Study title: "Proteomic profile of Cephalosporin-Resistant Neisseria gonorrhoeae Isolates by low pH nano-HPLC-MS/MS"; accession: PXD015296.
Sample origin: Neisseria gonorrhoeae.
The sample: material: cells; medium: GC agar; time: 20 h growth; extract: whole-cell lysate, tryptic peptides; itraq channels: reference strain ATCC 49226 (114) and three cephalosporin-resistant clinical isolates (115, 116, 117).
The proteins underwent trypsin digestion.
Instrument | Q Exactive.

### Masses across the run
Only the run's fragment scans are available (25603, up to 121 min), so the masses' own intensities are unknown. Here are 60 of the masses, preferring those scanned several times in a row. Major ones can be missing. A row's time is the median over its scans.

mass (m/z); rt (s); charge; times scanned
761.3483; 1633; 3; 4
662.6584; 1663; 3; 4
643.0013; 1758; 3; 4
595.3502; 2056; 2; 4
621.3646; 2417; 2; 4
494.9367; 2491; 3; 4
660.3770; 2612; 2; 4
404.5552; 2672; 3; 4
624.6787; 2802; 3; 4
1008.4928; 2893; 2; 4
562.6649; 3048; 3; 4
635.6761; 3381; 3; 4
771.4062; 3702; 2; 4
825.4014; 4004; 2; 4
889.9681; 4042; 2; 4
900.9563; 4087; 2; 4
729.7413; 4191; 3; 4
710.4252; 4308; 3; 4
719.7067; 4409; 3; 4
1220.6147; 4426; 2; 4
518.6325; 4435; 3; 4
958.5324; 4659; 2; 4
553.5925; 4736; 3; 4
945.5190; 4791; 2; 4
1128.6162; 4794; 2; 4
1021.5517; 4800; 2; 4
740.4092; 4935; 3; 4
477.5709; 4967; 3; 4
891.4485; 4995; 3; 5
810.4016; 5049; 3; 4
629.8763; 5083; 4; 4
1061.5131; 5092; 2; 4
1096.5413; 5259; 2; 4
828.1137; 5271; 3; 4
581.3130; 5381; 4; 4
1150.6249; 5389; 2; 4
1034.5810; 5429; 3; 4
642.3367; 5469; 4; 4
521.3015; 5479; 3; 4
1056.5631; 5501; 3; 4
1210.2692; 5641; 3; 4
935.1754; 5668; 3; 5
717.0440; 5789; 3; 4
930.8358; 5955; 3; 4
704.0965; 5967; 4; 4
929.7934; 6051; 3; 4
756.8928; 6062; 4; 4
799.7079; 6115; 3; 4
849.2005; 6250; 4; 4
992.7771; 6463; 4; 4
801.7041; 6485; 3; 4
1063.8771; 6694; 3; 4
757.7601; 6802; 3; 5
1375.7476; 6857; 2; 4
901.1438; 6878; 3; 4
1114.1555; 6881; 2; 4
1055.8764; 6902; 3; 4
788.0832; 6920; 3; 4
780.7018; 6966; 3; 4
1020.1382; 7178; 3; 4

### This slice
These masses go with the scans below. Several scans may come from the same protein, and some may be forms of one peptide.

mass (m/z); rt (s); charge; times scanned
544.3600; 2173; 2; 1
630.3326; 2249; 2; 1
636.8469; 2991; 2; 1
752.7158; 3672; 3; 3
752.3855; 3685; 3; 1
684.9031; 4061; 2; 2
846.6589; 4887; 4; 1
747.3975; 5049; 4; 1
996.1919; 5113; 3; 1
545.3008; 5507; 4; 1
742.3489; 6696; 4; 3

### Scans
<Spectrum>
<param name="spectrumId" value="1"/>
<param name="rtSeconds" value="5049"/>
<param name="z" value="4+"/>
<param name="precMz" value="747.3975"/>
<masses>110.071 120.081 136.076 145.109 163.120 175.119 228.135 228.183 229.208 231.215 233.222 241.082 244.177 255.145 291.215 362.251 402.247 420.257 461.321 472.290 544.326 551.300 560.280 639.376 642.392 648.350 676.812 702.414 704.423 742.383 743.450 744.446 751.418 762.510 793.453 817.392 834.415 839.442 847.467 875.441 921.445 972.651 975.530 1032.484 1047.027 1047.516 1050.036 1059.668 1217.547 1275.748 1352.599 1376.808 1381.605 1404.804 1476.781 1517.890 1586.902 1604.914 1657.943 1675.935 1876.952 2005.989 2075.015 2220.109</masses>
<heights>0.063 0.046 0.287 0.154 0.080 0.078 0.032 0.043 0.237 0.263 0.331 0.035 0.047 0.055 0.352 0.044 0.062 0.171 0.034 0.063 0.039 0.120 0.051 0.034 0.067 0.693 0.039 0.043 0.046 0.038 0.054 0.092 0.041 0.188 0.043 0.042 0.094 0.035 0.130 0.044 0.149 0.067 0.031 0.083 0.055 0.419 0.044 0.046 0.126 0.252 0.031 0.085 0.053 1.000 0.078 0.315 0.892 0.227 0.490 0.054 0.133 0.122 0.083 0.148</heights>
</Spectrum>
Annotated peaks: y1 +K[iTRAQ4plex] 291.215, y2 +E 420.257, y3 +M 551.300, y4 +P 648.350, y6 +GE 834.415, y7 +S 921.445, b1 +[iTRAQ4plex]-V 244.177, b4 +VFK[iTRAQ4plex] 762.510, b6 +PL 972.651, b7 +S 1059.668, b9 +SE 1275.748, b10 +E 1404.804, b11 +I 1517.890, b12 +S 1604.914, b13 +A 1675.935, y2-18 402.247, y6-17 817.392, y8-17 1032.484, b12-18 1586.902, b13-18 1657.943, a10 1376.808, internal-VQ 228.135, immonium F 120.081, immonium Y 136.076, cleaved tag 145.109
Suggested sequence: [iTRAQ4plex]-VVFK[iTRAQ4plex]PLSSEEISAYVQSGEPMEK[iTRAQ4plex]
Match confidence: secure, 99%
From: dTTP/UTP pyrophosphatase (NGO_0180, Q5FA52)

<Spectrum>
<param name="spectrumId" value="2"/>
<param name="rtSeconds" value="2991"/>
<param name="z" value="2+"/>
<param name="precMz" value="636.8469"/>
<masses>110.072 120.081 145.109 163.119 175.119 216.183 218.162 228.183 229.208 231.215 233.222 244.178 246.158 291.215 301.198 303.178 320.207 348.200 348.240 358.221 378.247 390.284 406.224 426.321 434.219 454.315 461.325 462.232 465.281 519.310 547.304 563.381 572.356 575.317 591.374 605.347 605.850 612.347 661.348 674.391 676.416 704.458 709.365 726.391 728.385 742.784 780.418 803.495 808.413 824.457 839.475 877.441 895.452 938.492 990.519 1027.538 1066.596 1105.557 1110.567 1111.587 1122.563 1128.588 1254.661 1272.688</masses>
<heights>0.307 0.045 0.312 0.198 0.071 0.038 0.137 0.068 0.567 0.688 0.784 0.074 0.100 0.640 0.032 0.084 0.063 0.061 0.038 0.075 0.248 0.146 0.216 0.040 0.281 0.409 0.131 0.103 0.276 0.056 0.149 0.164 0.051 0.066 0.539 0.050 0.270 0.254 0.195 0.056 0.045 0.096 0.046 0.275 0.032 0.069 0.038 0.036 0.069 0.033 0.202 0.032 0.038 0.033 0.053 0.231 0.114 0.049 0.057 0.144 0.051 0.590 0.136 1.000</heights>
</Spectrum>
Annotated peaks: y1 +K[iTRAQ4plex] 291.215, y2 +S 378.247, y3 +S 465.281, y4 +F 612.347, y5 +N 726.391, y6 +L 839.475, y8 +GM 1027.538, b1 +[iTRAQ4plex]-T 246.158, b2 +G 303.178, b3 +M 434.219, b4 +L 547.304, b5 +N 661.348, b6 +F 808.413, b7 +S 895.452, y5-17 709.365, b7-18 877.441, a1 218.162, a3 406.224, a4 519.310, a6 780.418, precursor 1272.688, internal-LNFS 462.232, immonium F 120.081, cleaved tag 145.109
Suggested sequence: [iTRAQ4plex]-TGMLNFSSK[iTRAQ4plex]
Match confidence: secure, 99%
From: Uncharacterized protein conserved in bacteria (WHOF_01787, A0A4T9U535)

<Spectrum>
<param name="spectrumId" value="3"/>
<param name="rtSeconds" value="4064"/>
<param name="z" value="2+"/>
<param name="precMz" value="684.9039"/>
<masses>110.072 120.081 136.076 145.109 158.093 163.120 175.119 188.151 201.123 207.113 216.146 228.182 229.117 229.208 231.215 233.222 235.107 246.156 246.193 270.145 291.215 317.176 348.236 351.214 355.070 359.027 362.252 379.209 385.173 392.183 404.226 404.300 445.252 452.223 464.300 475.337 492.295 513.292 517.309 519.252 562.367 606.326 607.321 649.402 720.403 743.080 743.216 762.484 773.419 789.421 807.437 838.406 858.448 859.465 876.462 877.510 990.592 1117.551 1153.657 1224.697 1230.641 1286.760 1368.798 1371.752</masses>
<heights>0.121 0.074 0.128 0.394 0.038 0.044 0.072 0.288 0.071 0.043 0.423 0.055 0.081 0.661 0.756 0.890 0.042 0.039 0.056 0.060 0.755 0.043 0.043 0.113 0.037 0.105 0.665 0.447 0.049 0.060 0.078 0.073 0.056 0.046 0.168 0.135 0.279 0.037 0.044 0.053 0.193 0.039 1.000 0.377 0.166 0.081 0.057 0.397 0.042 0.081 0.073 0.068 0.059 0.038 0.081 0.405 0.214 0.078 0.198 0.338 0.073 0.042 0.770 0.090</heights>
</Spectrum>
Annotated peaks: y1 +K[iTRAQ4plex] 291.215, y2 +A 362.252, y3 +I 475.337, y4 +S 562.367, y5 +S 649.402, y6 +L 762.484, y7 +D 877.510, y8 +L 990.592, y9 +Y 1153.657, b1 +[iTRAQ4plex]-A 216.146, b2 +Y 379.209, b3 +L 492.295, b4 +D 607.321, b5 +L 720.403, b6 +S 807.437, b6-18 789.421, b7-18 876.462, a1 188.151, a2 351.214, a3 464.300, precursor 1368.798, internal-LS 201.123, internal-LD 229.117, internal-YLD 392.183, immonium Y 136.076, cleaved tag 145.109
Suggested sequence: [iTRAQ4plex]-AYLDLSSIAK[iTRAQ4plex]
Match confidence: secure, 99%
From: FAD:protein FMN transferase (apbE_2, A0A1D3FTY9)

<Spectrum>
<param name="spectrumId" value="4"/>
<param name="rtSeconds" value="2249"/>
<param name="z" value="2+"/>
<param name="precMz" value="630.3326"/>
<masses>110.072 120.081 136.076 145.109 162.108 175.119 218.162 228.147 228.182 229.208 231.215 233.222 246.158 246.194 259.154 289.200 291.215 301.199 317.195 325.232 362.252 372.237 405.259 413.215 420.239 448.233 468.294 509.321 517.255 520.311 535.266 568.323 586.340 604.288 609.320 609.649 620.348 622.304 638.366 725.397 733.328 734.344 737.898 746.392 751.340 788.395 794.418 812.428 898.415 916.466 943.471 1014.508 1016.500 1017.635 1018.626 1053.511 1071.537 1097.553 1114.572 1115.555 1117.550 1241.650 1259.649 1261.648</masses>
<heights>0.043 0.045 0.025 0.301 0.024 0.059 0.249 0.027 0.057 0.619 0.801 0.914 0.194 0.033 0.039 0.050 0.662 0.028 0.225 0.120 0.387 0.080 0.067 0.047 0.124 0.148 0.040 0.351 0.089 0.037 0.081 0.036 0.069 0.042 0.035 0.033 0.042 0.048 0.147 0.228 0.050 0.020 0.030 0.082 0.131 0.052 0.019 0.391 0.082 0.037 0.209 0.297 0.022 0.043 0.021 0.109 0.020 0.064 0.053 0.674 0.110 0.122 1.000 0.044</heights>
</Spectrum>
Annotated peaks: y1 +K[iTRAQ4plex] 291.215, y2 +A 362.252, y3 +F 509.321, y4 +E 638.366, y5 +S 725.397, y6 +S 812.428, y7 +M 943.471, y8 +A 1014.508, b1 +[iTRAQ4plex]-T 246.158, b2 +A 317.195, b3 +M 448.233, b4 +S 535.266, b5 +S 622.304, b6 +E 751.340, b7 +F 898.415, y4-18 620.348, y6-18 794.418, b4-18 517.255, b5-18 604.288, b6-18 733.328, a1 218.162, a2 289.200, a3 420.239, precursor 1259.649, immonium F 120.081, cleaved tag 145.109
Suggested sequence: [iTRAQ4plex]-TAMSSEFAK[iTRAQ4plex]
Match confidence: secure, 99%
From: FAD:protein FMN transferase (apbE_2, A0A1D3FTY9)

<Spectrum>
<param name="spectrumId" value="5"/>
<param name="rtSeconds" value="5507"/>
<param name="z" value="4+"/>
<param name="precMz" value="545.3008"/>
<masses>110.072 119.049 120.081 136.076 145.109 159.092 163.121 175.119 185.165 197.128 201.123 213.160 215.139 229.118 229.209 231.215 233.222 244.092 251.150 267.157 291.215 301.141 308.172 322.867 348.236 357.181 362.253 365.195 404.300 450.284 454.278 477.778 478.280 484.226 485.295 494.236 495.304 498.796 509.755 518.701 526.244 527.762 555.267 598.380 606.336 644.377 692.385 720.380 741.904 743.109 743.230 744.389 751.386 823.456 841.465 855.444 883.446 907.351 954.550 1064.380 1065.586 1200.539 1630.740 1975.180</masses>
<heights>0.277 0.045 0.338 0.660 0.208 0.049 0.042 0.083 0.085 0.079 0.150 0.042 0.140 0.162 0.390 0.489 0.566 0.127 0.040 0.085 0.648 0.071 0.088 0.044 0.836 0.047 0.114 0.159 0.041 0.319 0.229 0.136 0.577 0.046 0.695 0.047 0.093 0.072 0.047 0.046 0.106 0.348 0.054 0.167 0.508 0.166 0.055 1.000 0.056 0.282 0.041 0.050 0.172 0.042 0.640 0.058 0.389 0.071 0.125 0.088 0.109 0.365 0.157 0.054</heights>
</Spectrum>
Annotated peaks: y1 +K[iTRAQ4plex] 291.215, y2 +G 348.236, y3 +H 485.295, y4 +L 598.380, y7 +GGE 841.465, y8 +I 954.550, y8^2 477.778, b1 +[iTRAQ4plex]-Y 308.172, b2 +G 365.195, b3 +I 478.280, b4 +Q 606.336, b5 +N 720.380, b6 +Y 883.446, y7-18 823.456, y9-18 1065.586, a3 450.284, a5 692.385, a6 855.444, internal-LV-28 185.165, internal-VE-28 201.123, internal-LV 213.160, internal-VE 229.118, internal-GGE 244.092, internal-LH 251.150, immonium H 110.072, immonium Y 136.076, cleaved tag 145.109
Suggested sequence: [iTRAQ4plex]-YGIQNYLVEIGGELHGK[iTRAQ4plex]
Match confidence: secure, 99%
From: FAD:protein FMN transferase (apbE_2, A0A1D3FTY9)

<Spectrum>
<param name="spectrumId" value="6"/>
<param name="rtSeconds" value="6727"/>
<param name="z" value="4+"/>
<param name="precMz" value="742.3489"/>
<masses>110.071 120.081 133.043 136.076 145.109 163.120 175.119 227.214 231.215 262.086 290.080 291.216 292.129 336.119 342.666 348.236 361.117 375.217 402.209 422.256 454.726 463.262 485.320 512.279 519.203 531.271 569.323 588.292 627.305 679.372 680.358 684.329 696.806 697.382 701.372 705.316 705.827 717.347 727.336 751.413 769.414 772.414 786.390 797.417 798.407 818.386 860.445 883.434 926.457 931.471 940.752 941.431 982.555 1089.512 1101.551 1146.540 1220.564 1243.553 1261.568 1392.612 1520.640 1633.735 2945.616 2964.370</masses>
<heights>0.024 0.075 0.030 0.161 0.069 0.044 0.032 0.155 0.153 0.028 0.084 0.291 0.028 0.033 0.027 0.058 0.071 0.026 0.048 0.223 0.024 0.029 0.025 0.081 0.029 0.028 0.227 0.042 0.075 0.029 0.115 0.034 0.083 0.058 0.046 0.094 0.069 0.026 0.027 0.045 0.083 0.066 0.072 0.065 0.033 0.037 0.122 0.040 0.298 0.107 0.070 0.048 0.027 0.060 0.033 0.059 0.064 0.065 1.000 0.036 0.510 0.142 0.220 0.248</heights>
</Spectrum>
Annotated peaks: no assignments
Suggested sequence: unknown

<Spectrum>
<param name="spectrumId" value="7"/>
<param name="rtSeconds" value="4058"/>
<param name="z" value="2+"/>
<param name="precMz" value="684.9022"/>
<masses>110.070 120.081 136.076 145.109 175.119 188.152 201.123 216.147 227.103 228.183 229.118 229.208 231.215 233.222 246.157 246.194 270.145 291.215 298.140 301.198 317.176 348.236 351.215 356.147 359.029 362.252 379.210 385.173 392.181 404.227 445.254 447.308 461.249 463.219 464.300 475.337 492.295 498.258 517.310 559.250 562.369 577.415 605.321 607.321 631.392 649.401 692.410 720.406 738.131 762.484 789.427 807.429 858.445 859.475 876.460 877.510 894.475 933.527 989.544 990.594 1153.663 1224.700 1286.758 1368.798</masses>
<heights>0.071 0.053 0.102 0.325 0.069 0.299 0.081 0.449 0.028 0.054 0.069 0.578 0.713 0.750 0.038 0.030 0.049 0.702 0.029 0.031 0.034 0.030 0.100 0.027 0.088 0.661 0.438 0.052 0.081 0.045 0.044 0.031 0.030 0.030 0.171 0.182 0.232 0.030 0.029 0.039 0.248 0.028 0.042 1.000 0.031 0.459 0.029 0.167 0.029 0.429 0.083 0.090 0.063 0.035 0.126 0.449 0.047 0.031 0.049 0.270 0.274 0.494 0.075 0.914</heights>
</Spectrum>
The same precursor as scan 3 and at about the same time. Shared peaks include scan 3's y2, y3, y4, y5, y6, y7, y8 and y9.
Annotated peaks: y1 +K[iTRAQ4plex] 291.215, y2 +A 362.252, y3 +I 475.337, y4 +S 562.369, y5 +S 649.401, y6 +L 762.484, y7 +D 877.510, y8 +L 990.594, y9 +Y 1153.663, b1 +[iTRAQ4plex]-A 216.147, b2 +Y 379.210, b3 +L 492.295, b4 +D 607.321, b5 +L 720.406, b7 +SS 894.475, y5-18 631.392, b6-18 789.427, b7-18 876.460, b8-18 989.544, a1 188.152, a2 351.215, a3 464.300, a5 692.410, precursor 1368.798, internal-LS 201.123, internal-LD 229.118, internal-YLD 392.181, immonium Y 136.076, cleaved tag 145.109
Suggested sequence: [iTRAQ4plex]-AYLDLSSIAK[iTRAQ4plex]
Match confidence: secure, 99%
From: FAD:protein FMN transferase (apbE_2, A0A1D3FTY9)

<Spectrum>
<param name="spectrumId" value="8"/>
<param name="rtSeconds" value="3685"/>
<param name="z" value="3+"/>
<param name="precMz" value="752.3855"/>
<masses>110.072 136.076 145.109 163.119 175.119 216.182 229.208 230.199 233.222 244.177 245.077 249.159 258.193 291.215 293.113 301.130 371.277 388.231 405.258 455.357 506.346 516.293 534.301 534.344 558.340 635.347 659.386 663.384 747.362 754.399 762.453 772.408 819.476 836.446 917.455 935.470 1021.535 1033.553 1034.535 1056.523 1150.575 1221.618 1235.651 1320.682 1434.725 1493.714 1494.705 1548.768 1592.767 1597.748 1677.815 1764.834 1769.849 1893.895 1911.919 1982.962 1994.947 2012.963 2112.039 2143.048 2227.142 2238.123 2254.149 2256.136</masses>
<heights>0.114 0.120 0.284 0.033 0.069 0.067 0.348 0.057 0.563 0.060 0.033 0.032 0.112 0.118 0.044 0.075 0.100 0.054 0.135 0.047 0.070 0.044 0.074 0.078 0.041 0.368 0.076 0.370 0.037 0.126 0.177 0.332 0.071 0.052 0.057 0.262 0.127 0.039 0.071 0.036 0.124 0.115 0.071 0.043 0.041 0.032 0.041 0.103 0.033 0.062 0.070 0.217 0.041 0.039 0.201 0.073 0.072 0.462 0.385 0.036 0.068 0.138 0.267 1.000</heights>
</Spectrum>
Annotated peaks: y1 +K[iTRAQ4plex] 291.215, y2 +N 405.258, y3 +E 534.301, y4 +T 635.347, y5 +H 772.408, y6 +Y 935.470, y7 +V 1034.535, y13 1592.767, b1 +[iTRAQ4plex]-L 258.193, b2 +L 371.277, b3 +Y 534.344, b4 +E 663.384, b5 +V 762.453, b6 +G 819.476, b8 +SD 1021.535, b9 +E 1150.575, b10 +A 1221.618, b11 +V 1320.682, y2-17 388.231, y3-18 516.293, y5-18 754.399, y6-18 917.455, a1 230.199, a3 506.346, immonium H 110.072, immonium Y 136.076, cleaved tag 145.109
Suggested sequence: [iTRAQ4plex]-LLYEVGSDEAVYHTENK[iTRAQ4plex]
Match confidence: secure, 99%
From: Uncharacterized protein conserved in bacteria (WHOF_01787, A0A4T9U535)

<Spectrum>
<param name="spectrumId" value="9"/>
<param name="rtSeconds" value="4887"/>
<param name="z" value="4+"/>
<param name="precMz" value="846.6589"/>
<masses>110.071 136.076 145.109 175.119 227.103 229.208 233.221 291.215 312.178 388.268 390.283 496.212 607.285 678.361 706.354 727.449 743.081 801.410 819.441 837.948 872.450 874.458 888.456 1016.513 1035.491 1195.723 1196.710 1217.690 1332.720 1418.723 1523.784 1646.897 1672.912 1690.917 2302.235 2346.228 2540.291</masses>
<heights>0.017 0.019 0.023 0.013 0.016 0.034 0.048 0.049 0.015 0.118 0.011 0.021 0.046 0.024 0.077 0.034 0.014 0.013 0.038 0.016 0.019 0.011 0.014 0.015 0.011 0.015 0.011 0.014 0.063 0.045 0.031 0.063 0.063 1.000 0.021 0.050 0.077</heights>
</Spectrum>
Annotated peaks: y1 +K[iTRAQ4plex] 291.215, y2 +P 388.268, y5 +PEI 727.449, b4 607.285, b5 +V 706.354, b6 +I 819.441, b7-18 888.456, b8-18 1016.513, a5 678.361, immonium Y 136.076, cleaved tag 145.109
Suggested sequence: [iTRAQ4plex]-EFEGVISQYQSNDENSNIEIESPEIPK[iTRAQ4plex]
Match confidence: uncertain, 60%
From: Endonuclease (E8M63_00970, A0A6G7AN21), if the peptide is right

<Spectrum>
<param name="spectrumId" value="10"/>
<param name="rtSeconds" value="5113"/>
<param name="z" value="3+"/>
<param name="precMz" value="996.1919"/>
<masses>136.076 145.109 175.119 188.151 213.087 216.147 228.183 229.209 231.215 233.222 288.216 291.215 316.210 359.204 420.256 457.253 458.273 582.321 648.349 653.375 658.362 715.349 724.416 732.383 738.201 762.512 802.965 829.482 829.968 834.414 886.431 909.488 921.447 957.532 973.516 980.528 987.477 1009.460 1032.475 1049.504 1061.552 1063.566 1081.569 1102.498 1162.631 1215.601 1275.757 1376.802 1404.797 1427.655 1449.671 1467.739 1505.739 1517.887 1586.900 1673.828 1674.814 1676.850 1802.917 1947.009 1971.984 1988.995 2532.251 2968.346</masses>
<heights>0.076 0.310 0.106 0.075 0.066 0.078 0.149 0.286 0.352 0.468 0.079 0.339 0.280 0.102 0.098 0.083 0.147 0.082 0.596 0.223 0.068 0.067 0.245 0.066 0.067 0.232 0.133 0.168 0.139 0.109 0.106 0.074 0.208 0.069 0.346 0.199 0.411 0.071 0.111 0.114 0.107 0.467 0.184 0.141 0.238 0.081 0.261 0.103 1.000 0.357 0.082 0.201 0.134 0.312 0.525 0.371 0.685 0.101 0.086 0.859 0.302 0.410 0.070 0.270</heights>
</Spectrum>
The same neutral mass as scan 1, in a different charge state. Shared peaks include scan 1's b9, b10, b11, y1, y2, y4, y6 and y7.
Annotated peaks: y1 +K[iTRAQ4plex] 291.215, y2 +E 420.256, y4 +PM 648.349, y6 +GE 834.414, y7 +S 921.447, y8 +Q 1049.504, b4 762.512, b9 1275.757, b10 +E 1404.797, b11 +I 1517.887, b12^2 +S 802.965, y8-17 1032.475, b12-18 1586.900, b13-18^2 829.482, b13-17^2 829.968, a10 1376.802, immonium Y 136.076, cleaved tag 145.109
Suggested sequence: [iTRAQ4plex]-VVFK[iTRAQ4plex]PLSSEEISAYVQSGEPMEK[iTRAQ4plex]
Match confidence: probable, 90%
From: dTTP/UTP pyrophosphatase (NGO_0180, Q5FA52)

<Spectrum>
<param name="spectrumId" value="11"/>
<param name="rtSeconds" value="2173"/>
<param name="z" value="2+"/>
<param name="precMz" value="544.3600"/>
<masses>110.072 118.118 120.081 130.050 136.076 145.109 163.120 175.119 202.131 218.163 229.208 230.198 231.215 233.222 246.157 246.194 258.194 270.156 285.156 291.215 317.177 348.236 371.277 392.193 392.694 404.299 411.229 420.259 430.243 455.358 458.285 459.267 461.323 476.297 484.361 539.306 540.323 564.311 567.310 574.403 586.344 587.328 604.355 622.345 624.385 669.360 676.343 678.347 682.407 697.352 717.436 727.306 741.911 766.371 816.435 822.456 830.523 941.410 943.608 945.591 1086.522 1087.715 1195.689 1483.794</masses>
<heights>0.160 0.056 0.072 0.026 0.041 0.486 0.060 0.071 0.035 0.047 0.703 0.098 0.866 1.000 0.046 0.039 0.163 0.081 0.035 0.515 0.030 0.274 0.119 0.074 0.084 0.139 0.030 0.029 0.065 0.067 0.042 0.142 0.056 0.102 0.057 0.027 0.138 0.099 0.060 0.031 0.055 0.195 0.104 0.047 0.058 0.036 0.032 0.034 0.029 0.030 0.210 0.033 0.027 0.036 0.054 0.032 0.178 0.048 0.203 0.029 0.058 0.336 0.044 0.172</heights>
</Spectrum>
Annotated peaks: y1 +K[iTRAQ4plex] 291.215, y2 +G 348.236, y3 +Q 476.297, y4 +Q 604.355, y5 +L 717.436, y6 +I 830.523, b1 +[iTRAQ4plex]-I 258.194, b2 +I 371.277, b3 +L 484.361, y3-18 458.285, y3-17 459.267, y4-18 586.344, y4-17 587.328, a1 230.198, precursor 1087.715, cleaved tag 145.109
Suggested sequence: [iTRAQ4plex]-IILQQGK[iTRAQ4plex]
Match confidence: secure, 99%
From: FAD:protein FMN transferase (apbE_2, A0A1D3FTY9)

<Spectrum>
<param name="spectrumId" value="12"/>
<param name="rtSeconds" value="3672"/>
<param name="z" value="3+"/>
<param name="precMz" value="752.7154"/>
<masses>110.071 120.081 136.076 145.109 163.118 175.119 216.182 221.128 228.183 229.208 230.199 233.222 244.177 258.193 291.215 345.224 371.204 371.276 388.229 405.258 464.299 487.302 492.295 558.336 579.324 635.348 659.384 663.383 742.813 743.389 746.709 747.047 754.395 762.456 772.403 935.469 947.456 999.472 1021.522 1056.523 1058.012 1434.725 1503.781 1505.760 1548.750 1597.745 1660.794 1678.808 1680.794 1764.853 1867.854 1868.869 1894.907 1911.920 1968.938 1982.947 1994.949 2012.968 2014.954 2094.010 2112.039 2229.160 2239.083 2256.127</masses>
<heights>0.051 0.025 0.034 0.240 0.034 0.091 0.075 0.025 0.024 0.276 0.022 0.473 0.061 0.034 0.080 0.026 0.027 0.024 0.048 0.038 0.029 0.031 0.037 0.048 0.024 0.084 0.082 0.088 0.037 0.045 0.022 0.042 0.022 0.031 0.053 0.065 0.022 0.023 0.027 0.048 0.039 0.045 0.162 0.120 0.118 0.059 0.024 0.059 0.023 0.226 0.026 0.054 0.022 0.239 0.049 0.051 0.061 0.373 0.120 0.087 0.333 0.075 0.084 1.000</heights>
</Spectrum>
Annotated peaks: y1 +K[iTRAQ4plex] 291.215, y2 +N 405.258, y4 +TE 635.348, y5 +H 772.403, y6 +Y 935.469, y16^2 999.472, b1 +[iTRAQ4plex]-L 258.193, b2 +L 371.276, b4 +YE 663.383, b5 +V 762.456, b8 +GSD 1021.522, y2-17 388.229, y5-18 754.395, y15-17 1867.854, a1 230.199, precursor-17^3 746.709, immonium H 110.071, immonium Y 136.076, cleaved tag 145.109, precursor-17^3 iso1 747.047, y15-17 iso1 1868.869
Suggested sequence: [iTRAQ4plex]-LLYEVGSDEAVYHTENK[iTRAQ4plex] picked at isotope +1
Match confidence: probable, 90%
From: Uncharacterized protein conserved in bacteria (WHOF_01787, A0A4T9U535)

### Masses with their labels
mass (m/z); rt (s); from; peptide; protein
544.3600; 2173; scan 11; [iTRAQ4plex]-IILQQGK[iTRAQ4plex]; FAD:protein FMN transferase (A0A1D3FTY9)
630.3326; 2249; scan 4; [iTRAQ4plex]-TAMSSEFAK[iTRAQ4plex]; FAD:protein FMN transferase (A0A1D3FTY9)
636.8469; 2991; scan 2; [iTRAQ4plex]-TGMLNFSSK[iTRAQ4plex]; Uncharacterized protein conserved in bacteria (A0A4T9U535)
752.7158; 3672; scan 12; [iTRAQ4plex]-LLYEVGSDEAVYHTENK[iTRAQ4plex] picked at isotope +1; Uncharacterized protein conserved in bacteria (A0A4T9U535)
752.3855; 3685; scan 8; [iTRAQ4plex]-LLYEVGSDEAVYHTENK[iTRAQ4plex]; Uncharacterized protein conserved in bacteria (A0A4T9U535)
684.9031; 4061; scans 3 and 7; [iTRAQ4plex]-AYLDLSSIAK[iTRAQ4plex]; FAD:protein FMN transferase (A0A1D3FTY9)
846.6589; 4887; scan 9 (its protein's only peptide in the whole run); [iTRAQ4plex]-EFEGVISQYQSNDENSNIEIESPEIPK[iTRAQ4plex] (uncertain); Endonuclease (A0A6G7AN21), if the peptide is right (rests on one peptide)
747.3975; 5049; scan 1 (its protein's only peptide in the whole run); [iTRAQ4plex]-VVFK[iTRAQ4plex]PLSSEEISAYVQSGEPMEK[iTRAQ4plex]; NGO_0180 (rests on one peptide)
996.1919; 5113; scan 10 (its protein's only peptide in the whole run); [iTRAQ4plex]-VVFK[iTRAQ4plex]PLSSEEISAYVQSGEPMEK[iTRAQ4plex]; NGO_0180 (rests on one peptide)
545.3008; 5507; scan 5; [iTRAQ4plex]-YGIQNYLVEIGGELHGK[iTRAQ4plex]; FAD:protein FMN transferase (A0A1D3FTY9)
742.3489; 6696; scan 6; unlabelled; -

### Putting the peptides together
- Scans 2, 8 and 12: 2 peptides of Uncharacterized protein conserved in bacteria (WHOF_01787, A0A4T9U535). These scans cover residues 95-111 and 174-182 of its 193 residues.
- Scans 3, 4, 5, 7 and 11: 4 peptides of FAD:protein FMN transferase (apbE_2, A0A1D3FTY9). These scans cover residues 163-169, 181-190, 204-220 and 340-348 of its 351 residues.